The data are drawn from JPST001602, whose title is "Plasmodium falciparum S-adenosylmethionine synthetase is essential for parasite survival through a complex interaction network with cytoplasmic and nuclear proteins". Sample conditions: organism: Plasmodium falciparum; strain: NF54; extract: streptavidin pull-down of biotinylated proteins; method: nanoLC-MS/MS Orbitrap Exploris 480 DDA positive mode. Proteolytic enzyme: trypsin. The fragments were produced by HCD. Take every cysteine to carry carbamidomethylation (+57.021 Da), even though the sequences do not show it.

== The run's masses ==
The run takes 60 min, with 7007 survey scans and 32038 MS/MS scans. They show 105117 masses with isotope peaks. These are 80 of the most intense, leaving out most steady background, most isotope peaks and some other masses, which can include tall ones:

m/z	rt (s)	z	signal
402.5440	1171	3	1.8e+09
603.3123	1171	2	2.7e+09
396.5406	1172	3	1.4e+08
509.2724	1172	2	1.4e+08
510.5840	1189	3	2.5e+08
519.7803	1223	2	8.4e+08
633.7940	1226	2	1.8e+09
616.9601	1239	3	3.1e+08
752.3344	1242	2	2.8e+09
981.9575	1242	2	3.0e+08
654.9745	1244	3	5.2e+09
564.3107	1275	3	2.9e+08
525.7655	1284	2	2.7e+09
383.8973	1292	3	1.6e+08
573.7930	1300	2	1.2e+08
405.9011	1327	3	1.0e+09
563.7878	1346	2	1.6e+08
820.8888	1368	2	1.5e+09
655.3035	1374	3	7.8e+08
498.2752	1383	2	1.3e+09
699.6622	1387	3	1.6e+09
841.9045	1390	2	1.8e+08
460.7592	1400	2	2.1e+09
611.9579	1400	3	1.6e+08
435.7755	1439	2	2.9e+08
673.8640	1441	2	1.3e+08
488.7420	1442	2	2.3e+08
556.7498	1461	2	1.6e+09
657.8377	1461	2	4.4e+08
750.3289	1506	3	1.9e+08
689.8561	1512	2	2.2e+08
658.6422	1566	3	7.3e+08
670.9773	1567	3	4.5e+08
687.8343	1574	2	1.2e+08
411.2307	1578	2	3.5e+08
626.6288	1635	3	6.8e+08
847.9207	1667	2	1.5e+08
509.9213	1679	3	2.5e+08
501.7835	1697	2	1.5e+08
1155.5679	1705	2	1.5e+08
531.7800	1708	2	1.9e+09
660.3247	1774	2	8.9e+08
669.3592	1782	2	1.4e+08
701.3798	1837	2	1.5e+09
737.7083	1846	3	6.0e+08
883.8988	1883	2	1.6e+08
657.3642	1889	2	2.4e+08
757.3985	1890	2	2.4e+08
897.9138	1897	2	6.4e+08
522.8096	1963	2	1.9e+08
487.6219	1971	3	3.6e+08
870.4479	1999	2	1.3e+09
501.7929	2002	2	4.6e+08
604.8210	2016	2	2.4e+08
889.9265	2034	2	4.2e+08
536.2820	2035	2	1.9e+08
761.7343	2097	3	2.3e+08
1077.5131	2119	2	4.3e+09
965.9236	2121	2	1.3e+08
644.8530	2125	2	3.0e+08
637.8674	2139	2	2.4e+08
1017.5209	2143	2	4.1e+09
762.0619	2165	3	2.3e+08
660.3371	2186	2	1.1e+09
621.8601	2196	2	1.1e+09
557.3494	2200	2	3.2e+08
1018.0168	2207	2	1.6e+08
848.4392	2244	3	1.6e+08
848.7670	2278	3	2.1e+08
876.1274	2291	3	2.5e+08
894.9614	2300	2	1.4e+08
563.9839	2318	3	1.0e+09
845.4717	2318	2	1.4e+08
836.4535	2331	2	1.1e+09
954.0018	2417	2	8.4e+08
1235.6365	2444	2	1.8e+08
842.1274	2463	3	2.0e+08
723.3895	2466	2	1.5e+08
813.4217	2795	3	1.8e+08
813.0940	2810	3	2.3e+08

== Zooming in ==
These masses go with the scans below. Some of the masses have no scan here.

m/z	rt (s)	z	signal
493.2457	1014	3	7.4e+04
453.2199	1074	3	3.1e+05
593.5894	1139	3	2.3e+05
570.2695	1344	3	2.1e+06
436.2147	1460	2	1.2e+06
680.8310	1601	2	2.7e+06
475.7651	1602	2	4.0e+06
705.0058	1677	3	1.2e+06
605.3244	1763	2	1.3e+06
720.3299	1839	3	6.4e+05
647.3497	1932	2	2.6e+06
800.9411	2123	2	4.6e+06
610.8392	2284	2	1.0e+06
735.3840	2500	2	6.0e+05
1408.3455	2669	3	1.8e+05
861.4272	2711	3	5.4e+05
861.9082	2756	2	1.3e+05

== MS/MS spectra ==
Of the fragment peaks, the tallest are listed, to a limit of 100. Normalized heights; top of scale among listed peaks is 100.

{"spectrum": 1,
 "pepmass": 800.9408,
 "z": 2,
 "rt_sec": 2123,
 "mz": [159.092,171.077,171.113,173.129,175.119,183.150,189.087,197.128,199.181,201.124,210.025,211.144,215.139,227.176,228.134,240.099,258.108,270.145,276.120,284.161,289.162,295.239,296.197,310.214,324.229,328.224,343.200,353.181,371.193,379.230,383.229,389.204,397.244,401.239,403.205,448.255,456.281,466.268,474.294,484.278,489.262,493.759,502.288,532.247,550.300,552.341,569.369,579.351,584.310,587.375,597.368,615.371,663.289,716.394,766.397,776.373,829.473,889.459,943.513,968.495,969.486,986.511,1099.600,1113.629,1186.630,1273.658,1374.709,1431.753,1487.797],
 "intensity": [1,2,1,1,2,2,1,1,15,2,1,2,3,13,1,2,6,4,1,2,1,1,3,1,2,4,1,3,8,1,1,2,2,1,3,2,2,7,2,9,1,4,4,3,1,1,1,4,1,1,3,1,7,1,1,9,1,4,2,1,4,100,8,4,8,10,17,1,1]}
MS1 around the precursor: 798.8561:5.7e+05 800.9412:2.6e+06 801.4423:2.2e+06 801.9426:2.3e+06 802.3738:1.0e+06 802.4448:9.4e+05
Peptide: ILTSSLPIIMENNR (confident)
Annotated peaks:
y8: 986.51
y12: 1374.71
a2: 199.18
b2: 227.18
y11: 1273.66
y6: 776.37
b5-H2O: 484.28
y9: 1099.60
y10: 1186.63
y5: 663.29
int(TSS-H2O): 258.11
b5: 502.29
y8-NH3: 969.49
b3: 328.22
y8^2+: 493.76
y7: 889.46
int(LT): 215.14
y4: 532.25
b6-H2O: 597.37
y3: 403.21
int(LTSS): 389.20
int(LP-CO): 183.15
int(LP): 211.14
int(TS-H2O): 171.08
int(SL): 201.12
b4-H2O: 397.24
y1: 175.12
a5: 474.29
int(LPI): 324.23
b3-H2O: 310.21
y8-H2O: 968.50
int(SL-CO): 173.13
int(TS): 189.09
a6: 587.38
y13: 1487.80
int(TSS): 276.12
int(LT-H2O): 197.13
y2: 289.16
b6: 615.37
int(PIIME): 584.31
y9^2+: 550.30
Looks chimeric with: AVGNFGLNLNIENVK (2+), giving b2 171.11, b3 228.13, y6 716.39, y10 1113.63, y13 1431.75

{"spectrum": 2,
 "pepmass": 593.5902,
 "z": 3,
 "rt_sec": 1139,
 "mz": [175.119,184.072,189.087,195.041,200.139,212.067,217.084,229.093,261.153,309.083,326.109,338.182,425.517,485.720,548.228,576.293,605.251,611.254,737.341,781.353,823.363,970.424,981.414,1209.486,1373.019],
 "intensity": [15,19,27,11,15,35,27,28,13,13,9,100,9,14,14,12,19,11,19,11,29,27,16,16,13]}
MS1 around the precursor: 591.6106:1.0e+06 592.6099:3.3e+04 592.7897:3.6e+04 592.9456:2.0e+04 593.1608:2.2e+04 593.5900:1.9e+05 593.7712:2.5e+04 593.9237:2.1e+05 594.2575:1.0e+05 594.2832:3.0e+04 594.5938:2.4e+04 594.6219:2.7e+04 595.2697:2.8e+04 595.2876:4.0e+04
Peptide: NNNNINNEDHFDYR (confident)
Annotated peaks:
y2: 338.18
b2-NH3: 212.07
b2: 229.09
y5: 737.34
y9^2+: 605.25
y7: 981.41
y9: 1209.49
y1: 175.12
y8^2+: 548.23
b3-NH3: 326.11

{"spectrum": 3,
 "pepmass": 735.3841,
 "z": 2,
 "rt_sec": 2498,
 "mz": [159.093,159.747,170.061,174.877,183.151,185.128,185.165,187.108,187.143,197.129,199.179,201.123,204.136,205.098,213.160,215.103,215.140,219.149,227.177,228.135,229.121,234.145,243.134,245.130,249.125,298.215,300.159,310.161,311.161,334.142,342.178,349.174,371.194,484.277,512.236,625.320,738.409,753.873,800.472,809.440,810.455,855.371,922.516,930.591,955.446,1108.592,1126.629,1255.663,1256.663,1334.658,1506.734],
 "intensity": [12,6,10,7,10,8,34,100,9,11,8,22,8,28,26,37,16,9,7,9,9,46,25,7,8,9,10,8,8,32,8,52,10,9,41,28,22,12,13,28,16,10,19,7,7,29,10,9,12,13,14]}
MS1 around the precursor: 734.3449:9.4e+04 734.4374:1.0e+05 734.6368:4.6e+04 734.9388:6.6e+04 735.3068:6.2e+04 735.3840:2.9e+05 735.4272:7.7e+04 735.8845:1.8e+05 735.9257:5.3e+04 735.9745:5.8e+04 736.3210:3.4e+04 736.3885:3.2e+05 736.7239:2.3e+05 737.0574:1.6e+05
Peptide: DVFGELALLYN(deam)SK (confident)
Annotated peaks:
a2: 187.11
y3: 349.17
y2: 234.15
y4: 512.24
b2: 215.10
int(FGE): 334.14
y10: 1108.59
y7: 809.44
int(FG): 205.10
y5: 625.32
int(EL): 243.13
y6: 738.41
y8: 922.52
int(EL-CO): 215.14
y11 M+1: 1256.66
int(GELA): 371.19
int(LAL): 298.22
y11: 1255.66
int(LA): 185.13
int(LL-CO): 199.18
int(LL): 227.18

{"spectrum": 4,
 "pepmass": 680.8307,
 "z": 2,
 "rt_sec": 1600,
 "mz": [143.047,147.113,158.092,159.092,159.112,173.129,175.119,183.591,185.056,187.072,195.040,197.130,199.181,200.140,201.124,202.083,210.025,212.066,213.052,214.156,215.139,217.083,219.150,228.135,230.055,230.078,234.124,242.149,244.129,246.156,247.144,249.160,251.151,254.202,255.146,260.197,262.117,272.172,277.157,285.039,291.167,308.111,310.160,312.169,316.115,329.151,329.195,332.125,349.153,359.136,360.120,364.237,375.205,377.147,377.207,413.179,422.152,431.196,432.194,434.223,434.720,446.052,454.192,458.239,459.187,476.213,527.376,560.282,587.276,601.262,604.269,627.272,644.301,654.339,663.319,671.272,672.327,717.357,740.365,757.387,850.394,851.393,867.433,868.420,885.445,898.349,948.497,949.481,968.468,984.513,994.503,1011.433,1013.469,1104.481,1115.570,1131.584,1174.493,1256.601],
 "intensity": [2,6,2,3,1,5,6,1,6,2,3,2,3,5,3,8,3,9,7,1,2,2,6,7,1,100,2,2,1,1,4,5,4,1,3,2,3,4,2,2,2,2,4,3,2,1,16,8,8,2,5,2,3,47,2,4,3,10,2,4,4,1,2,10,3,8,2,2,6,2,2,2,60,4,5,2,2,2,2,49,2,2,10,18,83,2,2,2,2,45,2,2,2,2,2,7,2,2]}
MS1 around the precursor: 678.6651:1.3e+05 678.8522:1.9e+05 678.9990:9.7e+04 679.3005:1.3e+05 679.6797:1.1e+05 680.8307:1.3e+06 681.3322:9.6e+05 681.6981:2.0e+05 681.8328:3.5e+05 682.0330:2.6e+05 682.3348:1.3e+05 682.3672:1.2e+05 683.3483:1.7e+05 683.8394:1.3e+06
Peptide: DNFVQLGEEGPR (confident)
Annotated peaks:
b2: 230.08
y8: 885.45
y6: 644.30
y7: 757.39
b3: 377.15
y9: 984.51
y8-NH3: 868.42
y3: 329.20
y4: 458.24
y8-H2O: 867.43
b2-H2O: 212.07
a3: 349.15
a2: 202.08
b4: 476.21
int(VQ): 228.14
y10: 1131.58
b2-NH3: 213.05
int(FV-CO): 219.15
y5: 587.28
y1: 175.12
b3-NH3: 360.12
int(VQ-CO): 200.14
y2: 272.17
y8-H2O^2+: 434.22
int(FV): 247.14
y3-NH3: 312.17
b4-NH3: 459.19
int(FVQ): 375.21
y2-NH3: 255.15
int(NF): 262.12
y7-NH3: 740.37
b3-H2O: 359.14
int(QL): 242.15
int(NF-CO): 234.12
b5: 604.27
int(GE): 187.07
b6: 717.36
y1-NH3: 158.09
y6-NH3: 627.27
int(GEE): 316.12
int(QL-CO): 214.16

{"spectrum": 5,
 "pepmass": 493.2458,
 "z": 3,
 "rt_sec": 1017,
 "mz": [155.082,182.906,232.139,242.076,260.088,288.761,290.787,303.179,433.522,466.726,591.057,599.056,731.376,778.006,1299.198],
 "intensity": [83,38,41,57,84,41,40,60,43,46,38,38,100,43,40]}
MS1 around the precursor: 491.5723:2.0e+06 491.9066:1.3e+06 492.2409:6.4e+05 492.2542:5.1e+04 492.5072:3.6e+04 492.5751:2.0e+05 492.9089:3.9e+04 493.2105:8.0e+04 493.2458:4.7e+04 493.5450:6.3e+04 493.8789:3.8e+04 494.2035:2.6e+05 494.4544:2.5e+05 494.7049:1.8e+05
Peptide: unassigned

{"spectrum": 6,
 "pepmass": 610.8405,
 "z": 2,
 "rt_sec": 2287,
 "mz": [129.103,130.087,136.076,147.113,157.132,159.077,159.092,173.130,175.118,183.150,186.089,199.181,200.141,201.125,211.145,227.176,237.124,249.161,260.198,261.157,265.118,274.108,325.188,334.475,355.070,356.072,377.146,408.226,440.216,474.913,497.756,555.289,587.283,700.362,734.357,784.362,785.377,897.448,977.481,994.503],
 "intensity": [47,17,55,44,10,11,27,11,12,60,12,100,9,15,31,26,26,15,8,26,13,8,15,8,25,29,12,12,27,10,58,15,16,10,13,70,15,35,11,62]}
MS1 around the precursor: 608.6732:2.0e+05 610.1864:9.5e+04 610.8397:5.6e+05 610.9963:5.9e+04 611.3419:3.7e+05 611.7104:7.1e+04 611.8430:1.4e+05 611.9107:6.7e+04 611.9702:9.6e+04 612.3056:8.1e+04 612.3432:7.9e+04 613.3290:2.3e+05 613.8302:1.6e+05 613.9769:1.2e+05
Peptide: LIPLNDFFNK (confident)
Annotated peaks:
a2: 199.18
y6: 784.36
y8: 994.50
int(IP-CO): 183.15
y8^2+: 497.76
y1-H2O: 129.10
y1: 147.11
y7: 897.45
int(IP): 211.15
int(PLND): 440.22
y2: 261.16
b2: 227.18
y1-NH3: 130.09
int(PLNDF): 587.28
y4: 555.29
int(PLN): 325.19
int(PLNDFF): 734.36
int(NDF): 377.15
y3: 408.23
y8-NH3: 977.48

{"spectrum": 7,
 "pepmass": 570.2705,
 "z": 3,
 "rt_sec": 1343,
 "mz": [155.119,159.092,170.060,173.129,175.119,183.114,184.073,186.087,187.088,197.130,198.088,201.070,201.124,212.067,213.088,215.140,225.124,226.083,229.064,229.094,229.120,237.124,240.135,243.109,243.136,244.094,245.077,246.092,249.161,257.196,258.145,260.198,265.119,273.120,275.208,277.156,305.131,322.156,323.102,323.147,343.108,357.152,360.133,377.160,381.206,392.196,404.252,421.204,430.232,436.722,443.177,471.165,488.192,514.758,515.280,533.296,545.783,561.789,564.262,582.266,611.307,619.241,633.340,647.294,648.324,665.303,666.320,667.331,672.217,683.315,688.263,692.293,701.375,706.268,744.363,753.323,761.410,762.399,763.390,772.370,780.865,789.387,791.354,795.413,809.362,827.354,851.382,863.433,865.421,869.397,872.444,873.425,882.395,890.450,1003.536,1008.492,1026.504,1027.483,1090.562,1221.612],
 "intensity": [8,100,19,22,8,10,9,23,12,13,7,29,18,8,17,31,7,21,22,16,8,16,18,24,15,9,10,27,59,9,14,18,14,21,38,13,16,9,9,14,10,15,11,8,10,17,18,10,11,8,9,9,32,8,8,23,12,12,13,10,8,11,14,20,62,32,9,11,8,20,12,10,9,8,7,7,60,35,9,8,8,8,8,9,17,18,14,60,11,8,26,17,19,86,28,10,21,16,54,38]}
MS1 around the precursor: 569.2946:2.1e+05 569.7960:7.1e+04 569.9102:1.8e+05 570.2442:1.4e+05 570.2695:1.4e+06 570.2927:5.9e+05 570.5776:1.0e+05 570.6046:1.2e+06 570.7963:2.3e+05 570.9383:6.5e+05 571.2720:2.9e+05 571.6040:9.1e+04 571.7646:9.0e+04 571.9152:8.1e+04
Peptide: MNNQMSIELDEEKK (confident)
Annotated peaks:
y7: 890.45
y5: 648.32
y6: 761.41
y9: 1090.56
y2: 275.21
y10: 1221.61
b4: 488.19
y8: 1003.54
b2: 246.09
y7-H2O: 872.44
y4: 533.30
b2-NH3: 229.06
y3: 404.25
y7-NH3: 873.43
int(NNQ): 357.15
y4-H2O^2+: 258.15
parent-H2O^3+: 564.26
b6-H2O: 688.26
y9^2+: 545.78
b3: 360.13
b5: 619.24
y6^2+: 381.21
b3-NH3: 343.11
b4-NH3: 471.17
y11-H2O^2+: 666.32
y2-H2O: 257.20
b6: 706.27
y13^2+: 789.39
y4-H2O: 515.28
y10^2+: 611.31
y13-NH3^2+: 780.87
y7-H2O^2+: 436.72
Looks chimeric with: IYTEQINMK (2+), giving b2 277.16, y3 392.20, y5 633.34, y7 863.43, y8 1026.50

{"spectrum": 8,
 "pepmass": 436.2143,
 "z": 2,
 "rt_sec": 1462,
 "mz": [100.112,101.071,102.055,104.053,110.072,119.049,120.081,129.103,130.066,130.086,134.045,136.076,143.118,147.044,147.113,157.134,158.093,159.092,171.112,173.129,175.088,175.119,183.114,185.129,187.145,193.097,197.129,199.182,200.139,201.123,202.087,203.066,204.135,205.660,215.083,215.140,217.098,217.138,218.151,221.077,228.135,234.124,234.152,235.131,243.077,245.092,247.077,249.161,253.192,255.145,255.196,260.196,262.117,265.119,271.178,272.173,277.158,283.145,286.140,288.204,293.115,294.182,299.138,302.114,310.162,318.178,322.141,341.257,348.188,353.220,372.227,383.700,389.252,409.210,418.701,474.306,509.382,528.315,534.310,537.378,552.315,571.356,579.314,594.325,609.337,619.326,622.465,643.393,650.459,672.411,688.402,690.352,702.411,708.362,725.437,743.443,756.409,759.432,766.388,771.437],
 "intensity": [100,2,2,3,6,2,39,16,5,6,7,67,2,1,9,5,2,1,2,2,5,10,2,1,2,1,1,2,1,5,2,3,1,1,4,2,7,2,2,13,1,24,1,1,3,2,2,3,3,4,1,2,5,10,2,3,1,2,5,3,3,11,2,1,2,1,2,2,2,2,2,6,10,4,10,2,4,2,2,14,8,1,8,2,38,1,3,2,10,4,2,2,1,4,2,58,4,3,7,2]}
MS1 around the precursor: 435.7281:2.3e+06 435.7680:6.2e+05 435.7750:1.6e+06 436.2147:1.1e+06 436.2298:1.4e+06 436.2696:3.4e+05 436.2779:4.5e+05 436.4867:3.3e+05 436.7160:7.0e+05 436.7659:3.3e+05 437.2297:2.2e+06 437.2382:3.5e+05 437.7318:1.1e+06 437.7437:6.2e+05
Peptide: YEGIDFK (confident)
Annotated peaks:
Imm-Y: 136.08
Imm-F: 120.08
y1-H2O: 129.10
y2: 294.18
a2: 265.12
y1: 147.11
y5: 579.31
y1-NH3: 130.09
int(GID): 286.14
y6: 708.36
y3: 409.21
b2: 293.12
Imm-E: 102.06
y6-H2O: 690.35
a3: 322.14
y2-NH3: 277.16

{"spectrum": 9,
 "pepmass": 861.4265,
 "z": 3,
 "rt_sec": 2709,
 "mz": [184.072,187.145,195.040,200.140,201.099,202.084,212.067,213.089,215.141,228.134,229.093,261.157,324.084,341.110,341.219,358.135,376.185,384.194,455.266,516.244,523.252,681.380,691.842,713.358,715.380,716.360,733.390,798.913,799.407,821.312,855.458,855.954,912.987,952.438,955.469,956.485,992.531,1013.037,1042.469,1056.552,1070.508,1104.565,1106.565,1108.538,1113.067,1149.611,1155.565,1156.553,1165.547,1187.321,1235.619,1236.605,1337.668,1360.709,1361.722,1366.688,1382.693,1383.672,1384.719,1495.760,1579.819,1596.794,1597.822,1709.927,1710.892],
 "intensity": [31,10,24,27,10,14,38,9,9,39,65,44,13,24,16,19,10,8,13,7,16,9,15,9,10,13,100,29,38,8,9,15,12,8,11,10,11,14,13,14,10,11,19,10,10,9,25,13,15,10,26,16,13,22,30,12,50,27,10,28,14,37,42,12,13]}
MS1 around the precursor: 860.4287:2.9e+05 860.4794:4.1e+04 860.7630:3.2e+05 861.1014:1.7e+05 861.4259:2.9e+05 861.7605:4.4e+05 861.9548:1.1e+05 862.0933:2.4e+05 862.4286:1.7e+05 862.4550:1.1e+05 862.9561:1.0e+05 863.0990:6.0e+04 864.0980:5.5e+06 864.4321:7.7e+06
Peptide: NNENSNSLITLFENMKPIFDNK (confident)
Annotated peaks:
y6: 733.39
b2: 229.09
y11: 1382.69
y2: 261.16
b2-NH3: 212.07
y13: 1596.79
int(NS-H2O): 184.07
y13^2+: 798.91
y12: 1495.76
y10: 1235.62
b3-NH3: 341.11
b3: 358.14
y9: 1106.57
y4: 523.25
y11^2+: 691.84
y14^2+ M+1: 855.95
int(NS): 202.08
y6-NH3: 716.36
y14: 1709.93
y19-NH3^2+: 1104.57
y8: 992.53
y19^2+: 1113.07
y6-H2O: 715.38
a2: 201.10
y3: 376.19
int(IT-CO): 187.15
y14^2+: 855.46
int(IT): 215.14

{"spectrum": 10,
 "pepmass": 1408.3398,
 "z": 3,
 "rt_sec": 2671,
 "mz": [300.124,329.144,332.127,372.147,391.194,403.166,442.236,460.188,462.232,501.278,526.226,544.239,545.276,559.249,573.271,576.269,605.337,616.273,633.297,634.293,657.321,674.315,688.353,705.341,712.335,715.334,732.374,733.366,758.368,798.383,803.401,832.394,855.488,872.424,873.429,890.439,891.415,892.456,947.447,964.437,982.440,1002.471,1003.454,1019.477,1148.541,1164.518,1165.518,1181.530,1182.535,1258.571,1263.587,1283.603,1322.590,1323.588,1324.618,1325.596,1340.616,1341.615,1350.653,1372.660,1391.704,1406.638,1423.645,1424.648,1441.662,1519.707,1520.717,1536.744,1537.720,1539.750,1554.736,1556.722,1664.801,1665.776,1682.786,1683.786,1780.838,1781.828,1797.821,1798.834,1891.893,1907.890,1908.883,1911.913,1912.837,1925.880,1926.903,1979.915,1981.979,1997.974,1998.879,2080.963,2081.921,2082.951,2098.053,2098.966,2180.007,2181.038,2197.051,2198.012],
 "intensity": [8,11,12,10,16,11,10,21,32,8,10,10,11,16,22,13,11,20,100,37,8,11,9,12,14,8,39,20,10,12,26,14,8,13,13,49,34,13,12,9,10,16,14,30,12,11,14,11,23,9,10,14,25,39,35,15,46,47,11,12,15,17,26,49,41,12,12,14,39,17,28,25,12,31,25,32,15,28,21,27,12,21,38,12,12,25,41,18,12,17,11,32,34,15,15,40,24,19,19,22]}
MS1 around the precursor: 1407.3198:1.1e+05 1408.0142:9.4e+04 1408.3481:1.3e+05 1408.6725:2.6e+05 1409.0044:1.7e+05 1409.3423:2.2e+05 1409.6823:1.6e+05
Peptide: unidentified

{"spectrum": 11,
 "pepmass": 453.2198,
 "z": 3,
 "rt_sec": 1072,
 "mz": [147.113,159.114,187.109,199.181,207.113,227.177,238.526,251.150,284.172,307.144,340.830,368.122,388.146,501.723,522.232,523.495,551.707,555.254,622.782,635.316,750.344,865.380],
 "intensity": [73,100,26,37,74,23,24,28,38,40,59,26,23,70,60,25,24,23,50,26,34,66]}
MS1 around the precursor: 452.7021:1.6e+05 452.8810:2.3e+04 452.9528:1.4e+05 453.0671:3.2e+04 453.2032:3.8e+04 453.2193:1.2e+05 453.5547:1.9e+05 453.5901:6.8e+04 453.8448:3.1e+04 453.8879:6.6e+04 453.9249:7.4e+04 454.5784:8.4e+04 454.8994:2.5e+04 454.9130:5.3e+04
Peptide: ILEHDDITNCK (confident)
Annotated peaks:
y1: 147.11
y8^2+: 501.72
y7: 865.38
y4: 522.23
y10^2+: 622.78
y2: 307.14
a2: 199.18
y6: 750.34
y5: 635.32
int(HDD): 368.12
b2: 227.18

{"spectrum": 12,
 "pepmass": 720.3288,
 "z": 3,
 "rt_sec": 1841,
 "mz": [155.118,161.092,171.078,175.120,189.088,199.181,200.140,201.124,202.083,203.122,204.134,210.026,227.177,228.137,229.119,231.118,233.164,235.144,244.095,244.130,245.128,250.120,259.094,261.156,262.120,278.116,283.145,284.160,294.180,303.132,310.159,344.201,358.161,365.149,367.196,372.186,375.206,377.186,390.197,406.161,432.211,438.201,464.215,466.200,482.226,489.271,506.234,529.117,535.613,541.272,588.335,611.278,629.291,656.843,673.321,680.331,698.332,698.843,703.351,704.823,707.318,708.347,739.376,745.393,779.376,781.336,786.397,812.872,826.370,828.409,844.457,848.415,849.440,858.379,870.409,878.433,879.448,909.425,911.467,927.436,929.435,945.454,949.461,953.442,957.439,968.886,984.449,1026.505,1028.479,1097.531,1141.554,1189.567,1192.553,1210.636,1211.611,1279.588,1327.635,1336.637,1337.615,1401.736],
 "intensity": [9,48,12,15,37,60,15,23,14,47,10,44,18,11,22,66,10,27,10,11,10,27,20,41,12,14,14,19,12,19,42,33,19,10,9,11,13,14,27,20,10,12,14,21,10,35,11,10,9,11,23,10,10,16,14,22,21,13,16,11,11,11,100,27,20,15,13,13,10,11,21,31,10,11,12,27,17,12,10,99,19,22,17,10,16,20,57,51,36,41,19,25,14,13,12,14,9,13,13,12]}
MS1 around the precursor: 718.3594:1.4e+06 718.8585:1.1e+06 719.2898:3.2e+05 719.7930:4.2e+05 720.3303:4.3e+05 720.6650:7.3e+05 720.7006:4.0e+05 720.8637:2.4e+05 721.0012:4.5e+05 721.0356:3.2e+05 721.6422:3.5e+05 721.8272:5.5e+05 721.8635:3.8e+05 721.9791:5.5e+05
Peptide: TSNYVEEFYVGMPTHEQK (probable)
Annotated peaks:
y6: 739.38
y8: 927.44
y9: 1026.51
a2: 161.09
b2: 189.09
y10: 1189.57
b4: 466.20
int(EEF): 406.16
b3: 303.13
int(VEE): 358.16
y8^2+: 464.22
y11: 1336.64
y7: 870.41
b2-H2O: 171.08
a4: 438.20
y8-H2O: 909.43
y4: 541.27
int(SNY): 365.15

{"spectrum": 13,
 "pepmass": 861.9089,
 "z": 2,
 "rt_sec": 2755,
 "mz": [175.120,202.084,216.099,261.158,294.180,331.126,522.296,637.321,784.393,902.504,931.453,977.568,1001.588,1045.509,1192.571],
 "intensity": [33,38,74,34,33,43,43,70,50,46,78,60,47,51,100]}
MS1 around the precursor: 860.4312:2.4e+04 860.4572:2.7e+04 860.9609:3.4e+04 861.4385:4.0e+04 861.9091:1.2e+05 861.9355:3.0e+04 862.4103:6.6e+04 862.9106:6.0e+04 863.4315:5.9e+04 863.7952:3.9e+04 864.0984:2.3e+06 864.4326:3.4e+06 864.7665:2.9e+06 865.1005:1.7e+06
Peptide: TNDSLFNFFN(deam)DIFK (confident)
Annotated peaks:
y9: 1192.57
y7: 931.45
b2: 216.10
y5: 637.32
y8: 1045.51
y6: 784.39
b3: 331.13
y4: 522.30
y2: 294.18

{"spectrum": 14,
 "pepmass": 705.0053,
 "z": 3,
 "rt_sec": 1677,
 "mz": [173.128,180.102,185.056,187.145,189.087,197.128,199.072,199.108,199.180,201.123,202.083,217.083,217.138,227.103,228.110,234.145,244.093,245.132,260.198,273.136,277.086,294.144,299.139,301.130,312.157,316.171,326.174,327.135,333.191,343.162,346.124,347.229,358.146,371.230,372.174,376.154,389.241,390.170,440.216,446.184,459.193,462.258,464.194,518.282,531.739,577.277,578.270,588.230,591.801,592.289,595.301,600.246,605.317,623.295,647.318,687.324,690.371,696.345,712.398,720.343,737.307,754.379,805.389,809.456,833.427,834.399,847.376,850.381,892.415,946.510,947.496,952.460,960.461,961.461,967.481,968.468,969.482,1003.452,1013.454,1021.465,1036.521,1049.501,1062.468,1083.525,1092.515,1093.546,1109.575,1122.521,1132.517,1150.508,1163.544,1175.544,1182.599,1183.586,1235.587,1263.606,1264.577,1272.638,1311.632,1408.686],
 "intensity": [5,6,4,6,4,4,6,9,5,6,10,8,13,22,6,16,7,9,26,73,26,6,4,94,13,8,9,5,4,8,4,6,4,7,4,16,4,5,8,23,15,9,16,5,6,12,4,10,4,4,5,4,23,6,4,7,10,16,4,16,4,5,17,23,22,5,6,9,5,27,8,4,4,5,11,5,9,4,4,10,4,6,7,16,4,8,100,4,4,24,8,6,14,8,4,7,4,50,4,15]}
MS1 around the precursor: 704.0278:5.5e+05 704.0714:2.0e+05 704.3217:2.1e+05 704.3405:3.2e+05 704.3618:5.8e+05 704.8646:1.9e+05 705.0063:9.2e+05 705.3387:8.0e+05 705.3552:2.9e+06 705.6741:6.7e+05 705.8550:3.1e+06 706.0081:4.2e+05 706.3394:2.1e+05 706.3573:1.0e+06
Peptide: ESIM(ox)EVPEVNCPHIDISK (confident)
Annotated peaks:
y7: 809.46
y9: 1083.53
y2: 234.15
y12-NH3^2+: 696.35
y12: 1408.69
b4-H2O: 459.19
y10: 1182.60
b3-H2O: 312.16
b5-H2O: 588.23
y4: 462.26
y8: 969.48
b2: 217.08
b2-H2O: 199.07
y3: 347.23
y13^2+: 754.38
y15^2+: 892.42
y11: 1311.63
y8-NH3: 952.46
y6: 712.40
a2: 189.09
y10^2+: 591.80
y11-H2O^2+: 647.32
Looks chimeric with: HYYLLDSEELK (2+), giving y2 260.20, b2 301.13, y3 389.24, b3 464.19, y4 518.28, b4 577.28, y5 605.32, y6 720.34, b6 805.39, y7 833.43, y8 946.51, b8 1021.47, y9 1109.58, b9 1150.51, y10 1272.64

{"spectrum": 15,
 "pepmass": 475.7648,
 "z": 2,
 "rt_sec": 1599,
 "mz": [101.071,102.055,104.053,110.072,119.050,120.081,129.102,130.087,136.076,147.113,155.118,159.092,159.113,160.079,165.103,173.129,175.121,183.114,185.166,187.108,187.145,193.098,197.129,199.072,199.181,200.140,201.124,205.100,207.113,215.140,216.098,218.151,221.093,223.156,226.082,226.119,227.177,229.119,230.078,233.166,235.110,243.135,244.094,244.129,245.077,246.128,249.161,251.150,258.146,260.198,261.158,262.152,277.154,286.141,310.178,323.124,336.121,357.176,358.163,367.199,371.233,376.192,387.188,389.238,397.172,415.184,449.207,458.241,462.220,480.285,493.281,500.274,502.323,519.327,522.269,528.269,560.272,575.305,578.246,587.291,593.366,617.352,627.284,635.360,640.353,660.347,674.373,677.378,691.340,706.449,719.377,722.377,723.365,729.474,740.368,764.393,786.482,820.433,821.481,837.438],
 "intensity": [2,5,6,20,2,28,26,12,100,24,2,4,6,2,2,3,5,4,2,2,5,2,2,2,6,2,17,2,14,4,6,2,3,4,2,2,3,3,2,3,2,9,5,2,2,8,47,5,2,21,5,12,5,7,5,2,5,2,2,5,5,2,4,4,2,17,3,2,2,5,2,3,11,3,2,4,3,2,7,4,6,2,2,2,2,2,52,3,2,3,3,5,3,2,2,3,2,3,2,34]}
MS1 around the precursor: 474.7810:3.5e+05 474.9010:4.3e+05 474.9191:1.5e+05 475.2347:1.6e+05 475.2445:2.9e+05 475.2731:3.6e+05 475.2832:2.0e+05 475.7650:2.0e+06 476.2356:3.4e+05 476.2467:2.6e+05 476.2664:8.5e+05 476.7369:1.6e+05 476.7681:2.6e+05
Peptide: LYGDLEIK (confident)
Annotated peaks:
Imm-Y: 136.08
y6: 674.37
a2: 249.16
y7: 837.44
y1-H2O: 129.10
y1: 147.11
y2: 260.20
int(GDLE): 415.18
int(DL-CO): 201.12
y1-NH3: 130.09
y4: 502.32
int(LE): 243.14
int(GDL): 286.14
Imm-E: 102.06
b2: 277.15
int(YGD): 336.12
y3-H2O: 371.23
int(LE-CO): 215.14
y3: 389.24
int(DL): 229.12
b4: 449.21
int(YG): 221.09
int(DLE): 358.16
int(YG-CO): 193.10
y5: 617.35
b6: 691.34

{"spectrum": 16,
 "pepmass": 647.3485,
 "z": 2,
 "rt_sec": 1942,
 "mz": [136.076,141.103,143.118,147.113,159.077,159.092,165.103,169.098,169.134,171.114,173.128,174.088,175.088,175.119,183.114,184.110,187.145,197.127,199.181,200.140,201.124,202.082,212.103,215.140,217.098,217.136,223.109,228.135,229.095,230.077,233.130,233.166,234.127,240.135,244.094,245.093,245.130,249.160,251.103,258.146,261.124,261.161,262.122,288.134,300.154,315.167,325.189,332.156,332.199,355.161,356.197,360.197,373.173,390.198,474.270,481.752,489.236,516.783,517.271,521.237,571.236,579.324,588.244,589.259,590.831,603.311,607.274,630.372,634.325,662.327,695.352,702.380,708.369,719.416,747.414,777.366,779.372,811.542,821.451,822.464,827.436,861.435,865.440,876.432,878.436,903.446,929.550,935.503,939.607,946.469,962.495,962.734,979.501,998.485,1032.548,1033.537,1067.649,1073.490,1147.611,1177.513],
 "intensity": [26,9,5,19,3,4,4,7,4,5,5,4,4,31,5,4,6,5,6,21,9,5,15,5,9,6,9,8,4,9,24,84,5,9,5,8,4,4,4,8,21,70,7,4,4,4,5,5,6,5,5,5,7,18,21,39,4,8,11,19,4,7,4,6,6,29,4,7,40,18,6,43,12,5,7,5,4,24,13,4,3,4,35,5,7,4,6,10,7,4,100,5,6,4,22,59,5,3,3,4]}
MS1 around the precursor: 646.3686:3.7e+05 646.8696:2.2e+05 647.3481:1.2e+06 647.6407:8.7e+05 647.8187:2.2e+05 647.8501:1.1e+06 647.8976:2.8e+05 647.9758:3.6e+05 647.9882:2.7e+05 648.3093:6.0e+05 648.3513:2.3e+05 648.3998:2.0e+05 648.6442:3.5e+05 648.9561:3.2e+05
Peptide: FLAPYVEGIER (confident)
Annotated peaks:
y8: 962.50
a2: 233.17
b2: 261.16
y9: 1033.54
y6: 702.38
y8^2+: 481.75
y7: 865.44
y1: 175.12
y5: 603.31
Imm-Y: 136.08
int(PY-CO): 233.13
y4: 474.27
int(PY): 261.12
y9^2+: 517.27
int(AP-CO): 141.10
int(AP): 169.10
b3: 332.20
int(GI-CO): 143.12
int(GI): 171.11
int(EGI): 300.15
int(PYVE): 489.24
Looks chimeric with: EKDFSPFDNNILMNEK (3+), giving y1 147.11, b2 258.15, b3 373.17, y3 390.20, y4 521.24, b5 607.27, y5 634.33, y6 747.41

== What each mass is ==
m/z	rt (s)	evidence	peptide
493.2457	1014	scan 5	unknown
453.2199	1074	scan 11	ILEHDDITNCK
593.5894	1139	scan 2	NNNNINNEDHFDYR
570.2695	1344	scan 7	MNNQMSIELDEEKK
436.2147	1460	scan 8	YEGIDFK
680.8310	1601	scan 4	DNFVQLGEEGPR
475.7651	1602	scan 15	LYGDLEIK
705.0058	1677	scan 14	ESIM(ox)EVPEVNCPHIDISK
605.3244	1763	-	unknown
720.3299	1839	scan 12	TSNYVEEFYVGMPTHEQK
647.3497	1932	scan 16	FLAPYVEGIER
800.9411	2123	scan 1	ILTSSLPIIMENNR
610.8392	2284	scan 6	LIPLNDFFNK
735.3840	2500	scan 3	DVFGELALLYN(deam)SK
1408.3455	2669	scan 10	unknown
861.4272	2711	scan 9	NNENSNSLITLFENMKPIFDNK
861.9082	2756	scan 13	TNDSLFNFFN(deam)DIFK